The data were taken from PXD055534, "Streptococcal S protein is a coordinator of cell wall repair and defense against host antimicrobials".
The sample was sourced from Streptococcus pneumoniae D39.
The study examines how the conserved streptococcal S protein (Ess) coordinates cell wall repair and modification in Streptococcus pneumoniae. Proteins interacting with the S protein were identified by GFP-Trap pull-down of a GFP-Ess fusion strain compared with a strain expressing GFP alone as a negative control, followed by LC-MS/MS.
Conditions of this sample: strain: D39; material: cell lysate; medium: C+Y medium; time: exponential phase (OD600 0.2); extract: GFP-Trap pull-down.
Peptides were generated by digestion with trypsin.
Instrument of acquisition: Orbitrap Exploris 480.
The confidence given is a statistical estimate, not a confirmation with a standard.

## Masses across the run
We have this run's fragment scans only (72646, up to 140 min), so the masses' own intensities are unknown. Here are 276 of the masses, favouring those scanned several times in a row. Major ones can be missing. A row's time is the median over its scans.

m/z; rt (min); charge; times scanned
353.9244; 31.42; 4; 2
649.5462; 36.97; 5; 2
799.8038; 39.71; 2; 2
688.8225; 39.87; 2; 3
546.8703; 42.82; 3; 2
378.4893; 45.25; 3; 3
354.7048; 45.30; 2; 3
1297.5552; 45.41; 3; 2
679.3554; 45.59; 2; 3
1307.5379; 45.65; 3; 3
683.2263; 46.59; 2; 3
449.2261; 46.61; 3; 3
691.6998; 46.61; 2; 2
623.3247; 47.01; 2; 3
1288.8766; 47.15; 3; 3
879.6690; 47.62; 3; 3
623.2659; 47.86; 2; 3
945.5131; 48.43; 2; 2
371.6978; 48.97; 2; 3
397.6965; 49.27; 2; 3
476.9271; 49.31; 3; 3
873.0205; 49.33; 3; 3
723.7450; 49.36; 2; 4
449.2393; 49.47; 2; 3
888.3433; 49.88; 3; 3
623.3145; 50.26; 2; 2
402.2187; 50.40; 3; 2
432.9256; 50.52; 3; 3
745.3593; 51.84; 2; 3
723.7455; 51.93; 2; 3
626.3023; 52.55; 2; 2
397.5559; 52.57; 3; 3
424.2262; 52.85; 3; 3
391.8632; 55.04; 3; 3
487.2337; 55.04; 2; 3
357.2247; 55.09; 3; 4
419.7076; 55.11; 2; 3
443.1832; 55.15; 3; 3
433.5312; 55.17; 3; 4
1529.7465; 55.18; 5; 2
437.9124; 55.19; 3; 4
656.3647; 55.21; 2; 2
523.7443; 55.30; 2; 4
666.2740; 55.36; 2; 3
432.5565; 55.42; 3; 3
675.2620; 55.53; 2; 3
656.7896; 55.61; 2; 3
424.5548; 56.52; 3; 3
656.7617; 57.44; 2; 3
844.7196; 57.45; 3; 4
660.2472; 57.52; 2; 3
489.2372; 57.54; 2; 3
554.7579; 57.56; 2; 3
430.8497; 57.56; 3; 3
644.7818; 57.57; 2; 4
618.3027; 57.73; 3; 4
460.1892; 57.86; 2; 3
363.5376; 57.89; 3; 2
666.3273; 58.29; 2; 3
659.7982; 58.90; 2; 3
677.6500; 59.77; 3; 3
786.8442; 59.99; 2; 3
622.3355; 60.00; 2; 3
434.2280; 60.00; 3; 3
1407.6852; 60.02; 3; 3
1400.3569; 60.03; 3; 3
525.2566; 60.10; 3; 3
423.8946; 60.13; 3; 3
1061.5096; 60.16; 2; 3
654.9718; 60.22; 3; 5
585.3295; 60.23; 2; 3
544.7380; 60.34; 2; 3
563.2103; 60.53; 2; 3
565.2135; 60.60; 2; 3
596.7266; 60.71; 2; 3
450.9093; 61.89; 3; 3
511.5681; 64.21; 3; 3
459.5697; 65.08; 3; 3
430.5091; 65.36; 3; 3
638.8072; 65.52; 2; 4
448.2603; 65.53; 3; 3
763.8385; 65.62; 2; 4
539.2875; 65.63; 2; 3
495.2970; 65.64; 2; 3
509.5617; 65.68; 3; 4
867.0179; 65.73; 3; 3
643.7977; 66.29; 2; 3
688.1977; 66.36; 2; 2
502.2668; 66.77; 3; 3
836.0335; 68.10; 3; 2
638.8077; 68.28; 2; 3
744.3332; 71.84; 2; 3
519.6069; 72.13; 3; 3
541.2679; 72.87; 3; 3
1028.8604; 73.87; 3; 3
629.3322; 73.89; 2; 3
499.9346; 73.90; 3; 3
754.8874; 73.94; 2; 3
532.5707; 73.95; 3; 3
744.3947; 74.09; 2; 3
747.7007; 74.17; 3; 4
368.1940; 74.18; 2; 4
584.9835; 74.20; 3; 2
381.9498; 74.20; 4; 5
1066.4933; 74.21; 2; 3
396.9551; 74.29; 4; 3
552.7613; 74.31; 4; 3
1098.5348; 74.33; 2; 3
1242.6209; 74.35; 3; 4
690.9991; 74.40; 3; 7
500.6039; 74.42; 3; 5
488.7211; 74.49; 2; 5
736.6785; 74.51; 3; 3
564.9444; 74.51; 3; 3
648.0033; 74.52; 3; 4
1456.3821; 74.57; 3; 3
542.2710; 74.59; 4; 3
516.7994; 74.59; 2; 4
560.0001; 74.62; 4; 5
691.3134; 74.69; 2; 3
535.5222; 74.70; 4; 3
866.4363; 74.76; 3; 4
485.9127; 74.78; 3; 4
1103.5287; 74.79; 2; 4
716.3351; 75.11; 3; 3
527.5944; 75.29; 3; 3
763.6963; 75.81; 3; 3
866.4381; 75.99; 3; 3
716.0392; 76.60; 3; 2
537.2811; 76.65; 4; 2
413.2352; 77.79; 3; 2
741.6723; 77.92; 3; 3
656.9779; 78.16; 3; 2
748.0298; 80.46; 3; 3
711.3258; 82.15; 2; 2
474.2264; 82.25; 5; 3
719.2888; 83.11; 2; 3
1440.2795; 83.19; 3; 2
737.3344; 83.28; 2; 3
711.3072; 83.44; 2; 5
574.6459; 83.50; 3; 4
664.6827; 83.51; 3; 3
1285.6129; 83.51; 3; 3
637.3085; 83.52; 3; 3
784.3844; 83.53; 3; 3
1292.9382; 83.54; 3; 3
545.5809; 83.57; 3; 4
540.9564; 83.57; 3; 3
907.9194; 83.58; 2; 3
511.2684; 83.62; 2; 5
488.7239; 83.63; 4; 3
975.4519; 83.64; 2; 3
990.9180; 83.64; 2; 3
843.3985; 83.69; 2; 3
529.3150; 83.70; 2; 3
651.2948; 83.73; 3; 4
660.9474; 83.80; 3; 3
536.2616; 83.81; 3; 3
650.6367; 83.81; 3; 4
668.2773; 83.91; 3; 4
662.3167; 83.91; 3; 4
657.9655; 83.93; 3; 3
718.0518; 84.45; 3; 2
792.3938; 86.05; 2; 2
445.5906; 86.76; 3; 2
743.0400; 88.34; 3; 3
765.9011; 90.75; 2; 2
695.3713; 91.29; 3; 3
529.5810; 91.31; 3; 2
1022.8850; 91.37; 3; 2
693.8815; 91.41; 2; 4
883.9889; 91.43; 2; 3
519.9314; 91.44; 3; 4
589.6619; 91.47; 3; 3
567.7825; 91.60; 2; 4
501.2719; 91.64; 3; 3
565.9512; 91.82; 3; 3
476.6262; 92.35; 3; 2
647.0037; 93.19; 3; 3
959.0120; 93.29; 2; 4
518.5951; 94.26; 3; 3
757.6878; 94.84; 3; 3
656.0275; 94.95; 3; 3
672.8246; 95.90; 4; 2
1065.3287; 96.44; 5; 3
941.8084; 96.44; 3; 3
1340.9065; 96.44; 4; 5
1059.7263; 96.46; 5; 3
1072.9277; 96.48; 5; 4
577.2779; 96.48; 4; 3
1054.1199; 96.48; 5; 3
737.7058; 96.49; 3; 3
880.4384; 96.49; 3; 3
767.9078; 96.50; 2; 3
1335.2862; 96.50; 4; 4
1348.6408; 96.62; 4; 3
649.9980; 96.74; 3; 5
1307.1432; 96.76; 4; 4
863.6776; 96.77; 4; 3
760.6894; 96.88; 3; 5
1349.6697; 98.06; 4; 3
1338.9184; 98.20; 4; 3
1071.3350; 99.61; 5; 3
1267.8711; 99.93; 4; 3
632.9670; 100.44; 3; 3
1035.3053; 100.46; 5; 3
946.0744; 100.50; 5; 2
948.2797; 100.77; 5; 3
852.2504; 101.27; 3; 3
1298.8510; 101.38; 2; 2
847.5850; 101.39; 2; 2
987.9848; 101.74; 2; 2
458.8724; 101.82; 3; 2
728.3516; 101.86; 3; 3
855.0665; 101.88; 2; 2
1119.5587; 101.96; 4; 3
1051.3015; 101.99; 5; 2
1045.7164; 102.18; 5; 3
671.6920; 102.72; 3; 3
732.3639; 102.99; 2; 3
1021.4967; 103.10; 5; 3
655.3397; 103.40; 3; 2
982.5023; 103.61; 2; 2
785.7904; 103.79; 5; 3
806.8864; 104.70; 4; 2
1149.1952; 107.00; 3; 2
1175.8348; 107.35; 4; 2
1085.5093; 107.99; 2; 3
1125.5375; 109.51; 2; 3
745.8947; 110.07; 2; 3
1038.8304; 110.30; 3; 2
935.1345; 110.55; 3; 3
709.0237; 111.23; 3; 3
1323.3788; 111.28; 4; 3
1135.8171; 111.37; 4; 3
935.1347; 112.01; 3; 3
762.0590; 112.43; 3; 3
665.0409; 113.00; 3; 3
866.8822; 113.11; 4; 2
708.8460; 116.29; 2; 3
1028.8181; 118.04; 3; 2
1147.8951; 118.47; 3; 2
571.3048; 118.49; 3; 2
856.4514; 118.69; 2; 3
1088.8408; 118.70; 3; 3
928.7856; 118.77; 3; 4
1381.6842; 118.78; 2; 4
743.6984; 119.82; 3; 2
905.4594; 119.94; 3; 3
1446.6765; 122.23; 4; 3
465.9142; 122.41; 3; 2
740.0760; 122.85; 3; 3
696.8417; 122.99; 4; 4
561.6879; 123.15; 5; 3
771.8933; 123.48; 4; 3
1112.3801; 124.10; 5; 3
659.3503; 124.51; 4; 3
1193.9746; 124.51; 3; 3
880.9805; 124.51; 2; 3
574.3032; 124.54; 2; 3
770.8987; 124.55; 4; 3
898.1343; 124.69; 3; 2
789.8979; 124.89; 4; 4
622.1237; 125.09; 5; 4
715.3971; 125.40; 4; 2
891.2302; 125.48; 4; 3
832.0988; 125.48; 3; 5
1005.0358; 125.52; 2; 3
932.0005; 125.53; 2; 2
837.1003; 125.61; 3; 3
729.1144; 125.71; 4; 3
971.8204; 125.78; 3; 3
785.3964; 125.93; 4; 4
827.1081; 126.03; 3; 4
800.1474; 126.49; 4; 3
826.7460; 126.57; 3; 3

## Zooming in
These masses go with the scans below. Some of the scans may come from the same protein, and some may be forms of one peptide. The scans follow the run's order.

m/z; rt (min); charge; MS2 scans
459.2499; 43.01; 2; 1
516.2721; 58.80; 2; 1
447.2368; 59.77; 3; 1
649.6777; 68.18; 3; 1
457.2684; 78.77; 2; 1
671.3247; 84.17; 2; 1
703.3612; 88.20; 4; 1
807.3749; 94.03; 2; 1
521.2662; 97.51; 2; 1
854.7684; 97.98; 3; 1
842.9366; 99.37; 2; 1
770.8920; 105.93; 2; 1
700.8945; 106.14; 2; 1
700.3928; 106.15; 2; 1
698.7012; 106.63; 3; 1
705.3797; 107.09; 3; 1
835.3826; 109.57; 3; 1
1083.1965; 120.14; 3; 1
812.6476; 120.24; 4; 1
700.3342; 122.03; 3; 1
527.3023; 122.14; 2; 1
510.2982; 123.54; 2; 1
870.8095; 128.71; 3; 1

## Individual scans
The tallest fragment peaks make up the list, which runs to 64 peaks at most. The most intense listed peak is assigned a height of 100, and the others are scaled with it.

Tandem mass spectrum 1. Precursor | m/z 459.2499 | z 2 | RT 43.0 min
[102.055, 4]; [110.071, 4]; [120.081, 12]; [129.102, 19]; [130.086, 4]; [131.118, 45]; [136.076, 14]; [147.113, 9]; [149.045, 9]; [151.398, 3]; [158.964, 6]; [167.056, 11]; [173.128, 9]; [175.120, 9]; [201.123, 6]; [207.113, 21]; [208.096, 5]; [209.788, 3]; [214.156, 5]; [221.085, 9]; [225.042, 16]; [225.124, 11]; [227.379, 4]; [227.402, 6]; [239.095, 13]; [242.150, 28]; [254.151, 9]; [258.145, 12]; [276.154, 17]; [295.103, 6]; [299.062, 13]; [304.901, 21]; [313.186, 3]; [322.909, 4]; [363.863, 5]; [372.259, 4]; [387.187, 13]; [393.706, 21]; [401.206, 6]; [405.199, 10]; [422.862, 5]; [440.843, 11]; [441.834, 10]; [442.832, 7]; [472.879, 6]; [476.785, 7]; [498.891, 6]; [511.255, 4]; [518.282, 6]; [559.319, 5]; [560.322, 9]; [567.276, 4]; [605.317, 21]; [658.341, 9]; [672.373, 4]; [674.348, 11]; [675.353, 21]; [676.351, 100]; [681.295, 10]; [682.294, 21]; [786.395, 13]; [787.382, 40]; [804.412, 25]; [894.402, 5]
Annotation:
147.113 → y1 +K
276.154 → y2 +E
405.199 → y3 +E
518.282 → y4 +L
605.317 → y5 +S
676.351 → y6 +A
804.412 → y7 +Q
242.150 → b2 +IQ
313.186 → b3 +A
129.102 → y1-H2O
130.086 → y1-NH3
258.145 → y2-H2O
387.187 → y3-H2O
658.341 → y6-H2O
786.395 → y7-H2O
787.382 → y7-NH3
393.706 → y7-H2O^2
225.124 → b2-NH3
214.156 → a2
173.128 → internal-SL-CO
201.123 → internal-SL
401.206 → internal-ASLE
102.055 → imm(E)
Suggested sequence: IQASLEEK
Chance of being right: 99%

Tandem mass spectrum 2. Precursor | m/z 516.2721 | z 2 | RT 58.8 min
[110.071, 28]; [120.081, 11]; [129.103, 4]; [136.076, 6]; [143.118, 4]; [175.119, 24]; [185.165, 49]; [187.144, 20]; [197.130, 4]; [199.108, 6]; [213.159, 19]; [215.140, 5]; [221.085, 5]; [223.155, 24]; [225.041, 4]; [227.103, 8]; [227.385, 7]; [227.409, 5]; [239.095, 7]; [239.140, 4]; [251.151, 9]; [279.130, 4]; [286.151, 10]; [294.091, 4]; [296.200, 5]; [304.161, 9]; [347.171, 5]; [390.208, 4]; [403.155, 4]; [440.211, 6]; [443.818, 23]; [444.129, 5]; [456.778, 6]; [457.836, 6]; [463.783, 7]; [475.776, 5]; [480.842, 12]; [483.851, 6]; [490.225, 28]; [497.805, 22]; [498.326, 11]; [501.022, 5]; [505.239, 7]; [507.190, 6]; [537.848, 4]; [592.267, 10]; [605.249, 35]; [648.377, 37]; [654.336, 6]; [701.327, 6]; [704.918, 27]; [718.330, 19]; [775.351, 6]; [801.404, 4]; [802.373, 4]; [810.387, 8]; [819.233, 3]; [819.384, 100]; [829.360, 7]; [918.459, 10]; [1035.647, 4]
Annotation:
175.119 → y1 +R
304.161 → y2 +E
490.225 → y4 +GE
605.249 → y5 +D
718.330 → y6 +L
819.384 → y7 +T
918.459 → y8 +V
213.159 → b2 +LV
286.151 → y2-H2O
296.200 → b3-H2O
185.165 → a2
187.144 → internal-TL-CO
197.130 → internal-TL-H2O
215.140 → internal-TL
Suggested sequence: LVTLDGEER
Chance of being right: 99%

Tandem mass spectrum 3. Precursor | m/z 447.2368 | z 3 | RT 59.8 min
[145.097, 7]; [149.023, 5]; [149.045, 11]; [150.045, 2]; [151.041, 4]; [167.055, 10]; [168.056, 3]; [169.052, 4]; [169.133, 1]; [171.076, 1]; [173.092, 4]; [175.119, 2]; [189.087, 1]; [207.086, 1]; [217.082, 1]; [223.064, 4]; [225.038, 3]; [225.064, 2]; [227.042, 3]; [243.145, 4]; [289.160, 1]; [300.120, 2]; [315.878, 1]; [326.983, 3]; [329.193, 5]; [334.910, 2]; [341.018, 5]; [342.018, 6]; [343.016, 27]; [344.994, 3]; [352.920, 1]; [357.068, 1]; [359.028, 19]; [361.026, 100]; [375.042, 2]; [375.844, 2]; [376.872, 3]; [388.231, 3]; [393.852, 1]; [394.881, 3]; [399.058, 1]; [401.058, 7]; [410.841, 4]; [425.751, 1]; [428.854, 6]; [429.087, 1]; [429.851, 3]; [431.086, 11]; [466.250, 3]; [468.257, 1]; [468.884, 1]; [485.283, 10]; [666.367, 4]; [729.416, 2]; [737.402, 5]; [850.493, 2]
Annotation:
175.119 → y1 +R
329.193 → y3 +PG
466.250 → y4 +H
666.367 → y6 +SL
737.402 → y7 +A
850.493 → y8 +I
425.751 → y8^2
173.092 → b2 +TA
145.097 → a2
Suggested sequence: TATSEIASLHPGR
Chance of being right: 85%

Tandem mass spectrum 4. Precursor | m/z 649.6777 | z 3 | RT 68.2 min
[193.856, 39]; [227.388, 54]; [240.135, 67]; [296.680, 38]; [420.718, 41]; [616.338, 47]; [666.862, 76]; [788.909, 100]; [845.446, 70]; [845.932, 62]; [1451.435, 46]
Annotation:
616.338 → y10^2
666.862 → y11^2 +T
788.909 → y13^2 +ED
845.446 → y14^2 +I
240.135 → b2-H2O
Suggested sequence: EKIEDTPSRPEYILTR
Chance of being right: 90%

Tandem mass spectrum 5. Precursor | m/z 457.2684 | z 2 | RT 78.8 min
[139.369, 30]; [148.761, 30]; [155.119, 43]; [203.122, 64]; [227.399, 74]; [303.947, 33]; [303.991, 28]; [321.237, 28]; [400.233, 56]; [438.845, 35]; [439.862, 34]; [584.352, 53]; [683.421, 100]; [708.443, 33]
Annotation:
400.233 → y4
584.352 → y6 +AL
683.421 → y7 +V
203.122 → a2
Suggested sequence: VMVALPGAR
Chance of being right: 90%

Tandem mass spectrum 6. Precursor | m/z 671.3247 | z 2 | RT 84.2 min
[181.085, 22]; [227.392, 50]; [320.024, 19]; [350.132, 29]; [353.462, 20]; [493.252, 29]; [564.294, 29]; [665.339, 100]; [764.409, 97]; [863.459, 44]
Annotation:
493.252 → y4
564.294 → y5 +A
665.339 → y6 +T
764.409 → y7 +V
863.459 → y8 +V
350.132 → b3 +EGY
Suggested sequence: EGYEVVTAFNGR
Chance of being right: 99%

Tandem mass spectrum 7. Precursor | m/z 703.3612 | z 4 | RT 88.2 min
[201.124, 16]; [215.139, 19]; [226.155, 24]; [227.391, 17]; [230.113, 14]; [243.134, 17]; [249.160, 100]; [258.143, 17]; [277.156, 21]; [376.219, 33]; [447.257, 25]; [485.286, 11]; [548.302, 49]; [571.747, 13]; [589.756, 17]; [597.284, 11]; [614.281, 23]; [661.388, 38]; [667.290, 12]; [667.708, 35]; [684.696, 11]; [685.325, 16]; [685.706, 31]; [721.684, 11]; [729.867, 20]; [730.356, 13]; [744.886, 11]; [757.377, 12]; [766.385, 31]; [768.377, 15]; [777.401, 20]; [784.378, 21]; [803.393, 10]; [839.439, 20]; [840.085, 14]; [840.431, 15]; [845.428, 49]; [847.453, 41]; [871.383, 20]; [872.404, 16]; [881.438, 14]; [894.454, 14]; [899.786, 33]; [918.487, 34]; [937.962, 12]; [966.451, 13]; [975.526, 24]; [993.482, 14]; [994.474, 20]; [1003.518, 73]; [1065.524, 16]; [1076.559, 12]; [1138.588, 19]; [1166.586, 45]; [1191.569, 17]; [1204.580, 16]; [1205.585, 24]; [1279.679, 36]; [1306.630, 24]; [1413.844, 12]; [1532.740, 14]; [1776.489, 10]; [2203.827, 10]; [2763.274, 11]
Annotation:
376.219 → y3 +TQK
447.257 → y4 +A
548.302 → y5 +T
661.388 → y6 +L
847.453 → y8 +GE
918.487 → y9 +A
1076.559 → y11 +GT
1191.569 → y12 +D
1306.630 → y13 +D
766.385 → y15^2 +PK
845.428 → y24^3
899.786 → y25^3 +Y
277.156 → b2 +IY
768.377 → b6
1166.586 → b10
1279.679 → b11 +L
258.143 → y2-NH3
757.377 → y15-H2O^2
937.962 → b17-H2O^2
249.160 → a2
1138.588 → a10
201.124 → internal-SL
215.139 → internal-LT
226.155 → internal-PK
230.113 → internal-TQ
243.134 → internal-EL
614.281 → internal-PKDDGT
Suggested sequence: IYGYDRLPTSLPKDDGTAGELTATQK
Chance of being right: 99%

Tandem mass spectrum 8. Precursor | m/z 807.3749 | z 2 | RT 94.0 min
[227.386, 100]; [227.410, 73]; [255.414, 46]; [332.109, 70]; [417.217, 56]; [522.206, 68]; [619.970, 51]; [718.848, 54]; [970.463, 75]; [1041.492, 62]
Annotation:
970.463 → y8
1041.492 → y9 +A
332.109 → b3 +SED
Suggested sequence: SEDIQADFIAGEYR
Chance of being right: 60%

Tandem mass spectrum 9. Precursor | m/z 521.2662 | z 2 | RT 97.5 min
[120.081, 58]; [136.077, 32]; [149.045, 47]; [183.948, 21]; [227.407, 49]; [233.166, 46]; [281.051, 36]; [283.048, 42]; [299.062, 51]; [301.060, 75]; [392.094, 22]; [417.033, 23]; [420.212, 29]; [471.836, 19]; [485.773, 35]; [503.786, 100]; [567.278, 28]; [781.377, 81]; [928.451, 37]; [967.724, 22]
Annotation:
420.212 → y4
567.278 → y5 +F
781.377 → y7 +DV
928.451 → y8 +F
233.166 → a2
120.081 → imm(F)
Suggested sequence: LFDVFSGEK
Chance of being right: 99%

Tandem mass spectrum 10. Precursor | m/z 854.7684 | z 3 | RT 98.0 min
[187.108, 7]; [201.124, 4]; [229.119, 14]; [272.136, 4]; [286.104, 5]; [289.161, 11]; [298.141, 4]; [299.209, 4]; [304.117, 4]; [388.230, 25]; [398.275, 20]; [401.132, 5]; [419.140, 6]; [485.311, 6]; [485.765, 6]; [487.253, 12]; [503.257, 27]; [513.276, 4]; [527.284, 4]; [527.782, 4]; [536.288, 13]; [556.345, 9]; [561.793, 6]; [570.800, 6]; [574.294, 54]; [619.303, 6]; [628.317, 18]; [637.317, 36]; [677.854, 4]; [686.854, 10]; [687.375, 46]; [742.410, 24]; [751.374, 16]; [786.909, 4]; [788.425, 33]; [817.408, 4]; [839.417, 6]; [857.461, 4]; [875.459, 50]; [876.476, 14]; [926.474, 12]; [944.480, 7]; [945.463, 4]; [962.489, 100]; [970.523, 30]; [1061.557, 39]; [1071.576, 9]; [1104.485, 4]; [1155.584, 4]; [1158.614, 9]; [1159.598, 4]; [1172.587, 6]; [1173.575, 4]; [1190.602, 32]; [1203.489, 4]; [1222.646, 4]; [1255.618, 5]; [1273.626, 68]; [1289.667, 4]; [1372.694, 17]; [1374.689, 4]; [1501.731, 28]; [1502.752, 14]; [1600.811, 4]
Annotation:
289.161 → y2 +NR
388.230 → y3 +V
503.257 → y4 +D
574.294 → y5 +A
687.375 → y6 +L
788.425 → y7 +T
875.459 → y8 +S
962.489 → y9 +S
1061.557 → y10 +V
1190.602 → y11 +E
1289.667 → y12 +V
299.209 → b3 +KGI
398.275 → b4 +V
485.311 → b5 +S
556.345 → b6 +A
742.410 → b8 +GE
970.523 → b10 +LD
485.765 → b10^2
1071.576 → b11 +T
536.288 → b11^2
1273.626 → b13 +SD
637.317 → b13^2
1372.694 → b14 +V
686.854 → b14^2
1501.731 → b15 +E
751.374 → b15^2
1600.811 → b16 +V
272.136 → y2-NH3
944.480 → y9-H2O
945.463 → y9-NH3
1172.587 → y11-H2O
1173.575 → y11-NH3
527.284 → b11-H2O^2
570.800 → b12-H2O^2
1255.618 → b13-H2O
628.317 → b13-H2O^2
187.108 → internal-VS
201.124 → internal-LD-CO
229.119 → internal-LD
419.140 → internal-DTSD
527.782 → b11-H2O^2 isotope
Suggested sequence: KGIVSAGELDTSDVEVSSTLADVNR
Chance of being right: 99%

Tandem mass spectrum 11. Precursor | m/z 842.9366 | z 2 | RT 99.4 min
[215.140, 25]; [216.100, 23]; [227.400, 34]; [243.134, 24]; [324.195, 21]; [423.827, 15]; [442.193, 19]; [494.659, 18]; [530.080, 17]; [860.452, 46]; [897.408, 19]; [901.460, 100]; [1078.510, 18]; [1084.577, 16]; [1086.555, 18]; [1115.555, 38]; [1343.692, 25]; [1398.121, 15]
Annotation:
901.460 → y8
1115.555 → y10 +DV
1343.692 → y12 +DI
243.134 → b2 +EL
324.195 → b3-H2O
215.140 → a2
442.193 → internal-PSQE
Suggested sequence: ELVDIDVPSQELAEK
Chance of being right: 90%

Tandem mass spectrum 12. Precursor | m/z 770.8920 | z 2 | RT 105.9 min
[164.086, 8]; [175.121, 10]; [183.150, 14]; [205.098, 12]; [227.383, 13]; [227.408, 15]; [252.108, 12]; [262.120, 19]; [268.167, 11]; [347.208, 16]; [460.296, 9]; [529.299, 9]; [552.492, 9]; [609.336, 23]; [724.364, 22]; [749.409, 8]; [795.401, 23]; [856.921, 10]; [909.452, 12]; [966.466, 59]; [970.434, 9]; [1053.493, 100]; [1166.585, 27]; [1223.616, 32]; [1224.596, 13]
Annotation:
175.121 → y1 +R
609.336 → y5
724.364 → y6 +D
795.401 → y7 +A
909.452 → y8 +N
966.466 → y9 +G
1053.493 → y10 +S
1166.585 → y11 +L
1223.616 → y12 +G
205.098 → internal-GF
262.120 → internal-GFG
Suggested sequence: LGFGLSGNADSFTVR
Chance of being right: 99%

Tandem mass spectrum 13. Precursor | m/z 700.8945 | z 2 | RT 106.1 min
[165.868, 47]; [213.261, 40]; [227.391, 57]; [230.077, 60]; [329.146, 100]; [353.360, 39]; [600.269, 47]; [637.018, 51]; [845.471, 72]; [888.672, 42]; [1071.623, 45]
Annotation:
845.471 → y9
1071.623 → y11 +LI
230.077 → b2 +ND
329.146 → b3 +V
Suggested sequence: NDVLILTGELGAGK selected as M+1
Chance of being right: 60%

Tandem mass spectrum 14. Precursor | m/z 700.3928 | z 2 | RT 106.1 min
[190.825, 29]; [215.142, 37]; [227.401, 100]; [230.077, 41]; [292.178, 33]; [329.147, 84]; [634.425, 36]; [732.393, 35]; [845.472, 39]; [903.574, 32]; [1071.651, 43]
Annotation:
732.393 → y8
845.472 → y9 +L
1071.651 → y11 +LI
230.077 → b2 +ND
329.147 → b3 +V
215.142 → internal-LT
Suggested sequence: NDVLILTGELGAGK
Chance of being right: 90%

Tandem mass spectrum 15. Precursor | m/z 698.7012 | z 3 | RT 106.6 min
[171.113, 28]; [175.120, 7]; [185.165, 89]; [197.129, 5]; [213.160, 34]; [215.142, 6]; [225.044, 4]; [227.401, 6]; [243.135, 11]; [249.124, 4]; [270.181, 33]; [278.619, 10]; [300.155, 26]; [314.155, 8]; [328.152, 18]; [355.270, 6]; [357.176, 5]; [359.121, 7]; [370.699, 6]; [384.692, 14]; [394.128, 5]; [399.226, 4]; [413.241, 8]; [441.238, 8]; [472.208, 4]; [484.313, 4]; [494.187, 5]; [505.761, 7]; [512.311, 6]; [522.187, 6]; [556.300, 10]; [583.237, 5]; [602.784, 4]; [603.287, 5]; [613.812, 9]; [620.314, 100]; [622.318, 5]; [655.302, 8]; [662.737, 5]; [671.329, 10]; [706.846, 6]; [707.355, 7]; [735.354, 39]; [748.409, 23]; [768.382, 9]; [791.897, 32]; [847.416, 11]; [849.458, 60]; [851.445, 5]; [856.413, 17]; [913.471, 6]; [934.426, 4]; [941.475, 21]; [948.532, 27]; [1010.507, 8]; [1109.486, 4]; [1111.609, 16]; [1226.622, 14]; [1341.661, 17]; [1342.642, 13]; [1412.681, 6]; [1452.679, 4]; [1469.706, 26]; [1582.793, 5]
Annotation:
175.120 → y1 +R
620.314 → y5
748.409 → y6 +K
849.458 → y7 +T
948.532 → y8 +V
1111.609 → y9 +Y
556.300 → y9^2
1226.622 → y10 +D
613.812 → y10^2
1341.661 → y11 +D
671.329 → y11^2
1412.681 → y12 +A
706.846 → y12^2
1469.706 → y13 +G
735.354 → y13^2
1582.793 → y14 +L
791.897 → y14^2
856.413 → y15^2 +E
941.475 → y17^2 +GL
213.160 → b2 +VI
270.181 → b3 +G
512.311 → b5 +LE
603.287 → y5-NH3
1452.679 → y13-NH3
847.416 → y15-H2O^2
851.445 → b16-NH3^2
185.165 → a2
484.313 → a5
171.113 → internal-IG
215.142 → internal-LE-CO
243.135 → internal-LE
300.155 → internal-GLE
357.176 → internal-LGAD
359.121 → internal-GADD
394.128 → internal-DDY
413.241 → internal-IGLE
Suggested sequence: VIGLELGADDYVTKPFSNR
Chance of being right: 99%

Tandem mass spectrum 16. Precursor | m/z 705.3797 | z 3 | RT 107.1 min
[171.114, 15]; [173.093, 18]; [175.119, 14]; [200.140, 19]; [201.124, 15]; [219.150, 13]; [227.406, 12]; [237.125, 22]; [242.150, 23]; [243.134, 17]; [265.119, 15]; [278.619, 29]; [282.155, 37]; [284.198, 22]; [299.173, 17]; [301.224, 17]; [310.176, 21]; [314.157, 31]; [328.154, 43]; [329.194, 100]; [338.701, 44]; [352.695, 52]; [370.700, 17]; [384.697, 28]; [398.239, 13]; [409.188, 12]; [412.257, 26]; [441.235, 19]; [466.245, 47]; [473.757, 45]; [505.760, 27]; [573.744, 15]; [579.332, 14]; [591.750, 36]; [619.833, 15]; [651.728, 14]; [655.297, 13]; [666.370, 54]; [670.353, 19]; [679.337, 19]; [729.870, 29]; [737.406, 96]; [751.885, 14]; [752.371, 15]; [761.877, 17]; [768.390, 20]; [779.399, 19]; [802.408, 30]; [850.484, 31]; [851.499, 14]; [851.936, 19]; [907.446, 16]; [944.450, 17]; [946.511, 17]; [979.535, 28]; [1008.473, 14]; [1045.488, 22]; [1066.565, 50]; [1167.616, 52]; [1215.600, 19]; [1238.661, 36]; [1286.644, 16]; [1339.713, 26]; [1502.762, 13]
Compared with scan 3, this peptide measures about 774.43 Da heavier. Recurring here: that scan's y1, y3, y6, y7 and y8.
Annotation:
175.119 → y1 +R
329.194 → y3 +PG
579.332 → y5 +LH
666.370 → y6 +S
737.406 → y7 +A
850.484 → y8 +I
979.535 → y9 +E
1066.565 → y10 +S
1167.616 → y11 +T
1238.661 → y12 +A
619.833 → y12^2
1339.713 → y13 +T
670.353 → y13^2
1502.762 → y14 +Y
751.885 → y14^2
802.408 → y15^2 +T
851.936 → y16^2 +V
171.114 → b2 +LG
284.198 → b3 +L
412.257 → b4 +Q
173.093 → internal-TA
201.124 → internal-VT
237.125 → internal-TY-CO
242.150 → internal-LQ
243.134 → internal-EI
265.119 → internal-TY
299.173 → internal-GLQ
398.239 → internal-GLQV
Suggested sequence: LGLQVTYTATSEIASLHPGR
Chance of being right: 99%

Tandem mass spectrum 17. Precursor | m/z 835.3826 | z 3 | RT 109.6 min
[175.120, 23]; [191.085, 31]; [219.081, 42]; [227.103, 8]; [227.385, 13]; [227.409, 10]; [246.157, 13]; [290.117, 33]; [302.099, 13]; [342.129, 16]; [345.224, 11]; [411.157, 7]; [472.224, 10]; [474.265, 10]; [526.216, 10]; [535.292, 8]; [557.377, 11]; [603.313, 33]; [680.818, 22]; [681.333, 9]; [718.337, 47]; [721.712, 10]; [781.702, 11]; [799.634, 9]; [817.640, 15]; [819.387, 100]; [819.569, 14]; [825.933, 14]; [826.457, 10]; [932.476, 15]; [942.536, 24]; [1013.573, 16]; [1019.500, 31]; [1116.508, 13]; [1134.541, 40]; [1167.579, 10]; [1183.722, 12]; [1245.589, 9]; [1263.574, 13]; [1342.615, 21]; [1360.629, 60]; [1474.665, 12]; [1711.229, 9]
Annotation:
175.120 → y1 +R
246.157 → y2 +A
345.224 → y3 +V
474.265 → y4 +E
603.313 → y5 +E
718.337 → y6 +D
819.387 → y7 +T
932.476 → y8 +L
1019.500 → y9 +S
1134.541 → y10 +D
1263.574 → y11 +E
1360.629 → y12 +P
680.818 → y12^2
1474.665 → y13 +N
219.081 → b2 +SM
290.117 → b3 +A
1116.508 → y10-H2O
1342.615 → y12-H2O
191.085 → a2
227.103 → internal-PE
342.129 → internal-PED
Suggested sequence: SMAYSLTFQNPEDSLTDEEVAR selected as M+1
Chance of being right: 99%

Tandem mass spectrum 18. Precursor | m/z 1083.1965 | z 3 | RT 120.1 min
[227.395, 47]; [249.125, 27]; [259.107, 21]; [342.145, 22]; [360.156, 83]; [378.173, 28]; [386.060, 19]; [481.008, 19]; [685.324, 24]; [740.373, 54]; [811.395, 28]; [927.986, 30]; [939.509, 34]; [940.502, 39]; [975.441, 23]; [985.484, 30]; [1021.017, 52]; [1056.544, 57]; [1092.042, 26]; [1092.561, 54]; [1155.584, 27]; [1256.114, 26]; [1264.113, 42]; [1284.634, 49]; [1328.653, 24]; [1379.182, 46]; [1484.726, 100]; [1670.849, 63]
Annotation:
740.373 → y6
811.395 → y7 +A
939.509 → y8 +K
1155.584 → y10 +TD
1284.634 → y11 +E
1484.726 → y13 +SI
1670.849 → y15 +SV
927.986 → y17^2 +AL
985.484 → y18^2 +D
1021.017 → y19^2 +A
1056.544 → y20^2 +A
1092.042 → y21^2 +A
1264.113 → y24^2 +TNE
1328.653 → y25^2 +E
1379.182 → y26^2 +T
378.173 → b3 +EFT
259.107 → b2-H2O
360.156 → b3-H2O
249.125 → a2
Suggested sequence: EFTLTETNEAAADALSVSIETDKAPYYAAR
Chance of being right: 99%

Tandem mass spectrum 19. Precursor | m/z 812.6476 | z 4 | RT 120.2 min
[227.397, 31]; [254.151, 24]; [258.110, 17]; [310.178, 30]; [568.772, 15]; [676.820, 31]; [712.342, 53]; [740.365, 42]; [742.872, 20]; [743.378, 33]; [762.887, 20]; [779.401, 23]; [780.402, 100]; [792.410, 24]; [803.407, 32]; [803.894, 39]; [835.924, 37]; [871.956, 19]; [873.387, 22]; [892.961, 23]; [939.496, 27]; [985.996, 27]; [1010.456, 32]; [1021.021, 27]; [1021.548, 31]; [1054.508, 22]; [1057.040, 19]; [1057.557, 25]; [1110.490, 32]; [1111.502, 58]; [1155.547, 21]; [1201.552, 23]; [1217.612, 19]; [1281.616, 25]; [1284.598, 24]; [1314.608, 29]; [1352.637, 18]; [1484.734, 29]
The same neutral mass as scan 18, at another charge and at about the same time. The peaks in common include that scan's y6, y8, y13 and y19^2.
Annotation:
740.365 → y6
939.496 → y8 +KA
1284.598 → y11 +ETD
1484.734 → y13 +SI
742.872 → y13^2
792.410 → y14^2 +V
835.924 → y15^2 +S
1021.021 → y19^2
258.110 → internal-AAD
743.378 → y13^2 isotope
Suggested sequence: EFTLTETNEAAADALSVSIETDKAPYYAAR
Chance of being right: 60%

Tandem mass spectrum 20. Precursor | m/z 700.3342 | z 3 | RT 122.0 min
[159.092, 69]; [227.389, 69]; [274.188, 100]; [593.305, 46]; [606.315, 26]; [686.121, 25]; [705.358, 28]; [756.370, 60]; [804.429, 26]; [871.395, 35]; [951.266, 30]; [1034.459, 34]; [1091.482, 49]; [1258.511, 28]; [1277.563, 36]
Annotation:
274.188 → y2 +VR
593.305 → y5 +FGD
756.370 → y6 +Y
871.395 → y7 +D
1034.459 → y8 +Y
1091.482 → y9 +G
1277.563 → y10 +W
705.358 → b6-H2O
804.429 → b7-H2O
159.092 → imm(W)
Suggested sequence: EHLLETVWGYDYFGDVR
Chance of being right: 90%

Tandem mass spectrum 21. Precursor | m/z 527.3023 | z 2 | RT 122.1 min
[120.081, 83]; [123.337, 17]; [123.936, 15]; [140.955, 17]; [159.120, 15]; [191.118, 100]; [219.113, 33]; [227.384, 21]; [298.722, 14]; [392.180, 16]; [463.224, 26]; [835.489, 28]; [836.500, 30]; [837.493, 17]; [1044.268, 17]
Annotation:
835.489 → y7
219.113 → b2 +AF
191.118 → a2
392.180 → internal-LDY
120.081 → imm(F)
Suggested sequence: AFALDYLLK
Chance of being right: 60%

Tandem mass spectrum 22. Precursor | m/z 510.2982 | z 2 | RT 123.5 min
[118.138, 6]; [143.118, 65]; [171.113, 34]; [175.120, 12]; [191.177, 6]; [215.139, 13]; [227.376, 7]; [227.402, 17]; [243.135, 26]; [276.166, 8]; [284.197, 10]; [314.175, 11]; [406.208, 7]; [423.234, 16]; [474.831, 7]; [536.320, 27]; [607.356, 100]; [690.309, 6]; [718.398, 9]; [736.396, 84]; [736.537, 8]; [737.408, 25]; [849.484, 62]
Annotation:
175.120 → y1 +R
276.166 → y2 +T
423.234 → y3 +F
536.320 → y4 +L
607.356 → y5 +A
736.396 → y6 +E
849.484 → y7 +L
171.113 → b2 +GI
284.197 → b3 +L
406.208 → y3-NH3
718.398 → y6-H2O
143.118 → a2
215.139 → internal-LE-CO
243.135 → internal-LE
Suggested sequence: GILEALFTR
Chance of being right: 99%

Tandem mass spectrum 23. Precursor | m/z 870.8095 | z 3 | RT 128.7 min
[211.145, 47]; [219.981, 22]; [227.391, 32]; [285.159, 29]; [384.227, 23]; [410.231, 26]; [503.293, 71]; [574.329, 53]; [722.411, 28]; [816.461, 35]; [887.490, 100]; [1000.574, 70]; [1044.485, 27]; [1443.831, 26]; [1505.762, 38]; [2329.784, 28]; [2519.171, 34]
Annotation:
503.293 → y5
574.329 → y6 +A
816.461 → y8 +EL
887.490 → y9 +A
1000.574 → y10 +I
285.159 → b3 +GIN
384.227 → b4 +V
Suggested sequence: GINVATVNEALDAAASLIAELAGATVR
Chance of being right: 90%

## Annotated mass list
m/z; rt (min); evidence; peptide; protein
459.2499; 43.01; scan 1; IQASLEEK; pheT
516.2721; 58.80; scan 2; LVTLDGEER; pheT
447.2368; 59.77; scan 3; TATSEIASLHPGR; pheT
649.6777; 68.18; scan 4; EKIEDTPSRPEYILTR; walR
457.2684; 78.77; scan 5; VMVALPGAR; pheT
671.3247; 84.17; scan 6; EGYEVVTAFNGR; walR
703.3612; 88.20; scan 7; IYGYDRLPTSLPKDDGTAGELTATQK; pheT
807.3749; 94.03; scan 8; SEDIQADFIAGEYR (uncertain); Cof family protein (A0A0H2ZP83), if the peptide is right
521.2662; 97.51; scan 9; LFDVFSGEK; pheT
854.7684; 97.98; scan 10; KGIVSAGELDTSDVEVSSTLADVNR; pheT
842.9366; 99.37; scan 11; ELVDIDVPSQELAEK; pheT
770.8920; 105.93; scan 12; LGFGLSGNADSFTVR; pheT
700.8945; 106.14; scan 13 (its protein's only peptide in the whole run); NDVLILTGELGAGK selected as M+1 (uncertain); tRNA threonylcarbamoyladenosine biosynthesis protein TsaE (A0A0H2ZNN7), if the peptide is right (rests on one peptide)
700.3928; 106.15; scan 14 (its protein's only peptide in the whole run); NDVLILTGELGAGK; tRNA threonylcarbamoyladenosine biosynthesis protein TsaE (A0A0H2ZNN7) (rests on one peptide)
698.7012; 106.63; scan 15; VIGLELGADDYVTKPFSNR; walR
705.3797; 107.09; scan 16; LGLQVTYTATSEIASLHPGR; pheT
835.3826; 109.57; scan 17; SMAYSLTFQNPEDSLTDEEVAR selected as M+1; pheT
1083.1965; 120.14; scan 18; EFTLTETNEAAADALSVSIETDKAPYYAAR; pheT
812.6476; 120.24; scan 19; EFTLTETNEAAADALSVSIETDKAPYYAAR (uncertain); pheT, if the peptide is right
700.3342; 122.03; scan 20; EHLLETVWGYDYFGDVR; walR
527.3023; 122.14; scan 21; AFALDYLLK (uncertain); Cof family protein (A0A0H2ZP83), if the peptide is right
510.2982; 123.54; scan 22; GILEALFTR; pheT
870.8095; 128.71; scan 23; GINVATVNEALDAAASLIAELAGATVR; pheT

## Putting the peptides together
- Scans 1, 2, 3, 5, 7, 9, 10, 11, 12, 16, 17, 18, 22 and 23: 14 peptides of Phenylalanine--tRNA ligase beta subunit (pheT, Q8DQT6). These scans cover residues 10-24, 88-96, 195-224, 292-300, 368-419, 437-451, 472-497, 625-653, 746-754, 761-782 and 787-794 of its 800 residues. Scan 19 may belong here too.
- Scans 4, 6, 15 and 20: 4 peptides of Transcriptional regulatory protein WalR (walR, A0A0H2ZN37). These scans cover residues 24-35, 88-106, 181-197 and 208-223 of its 234 residues.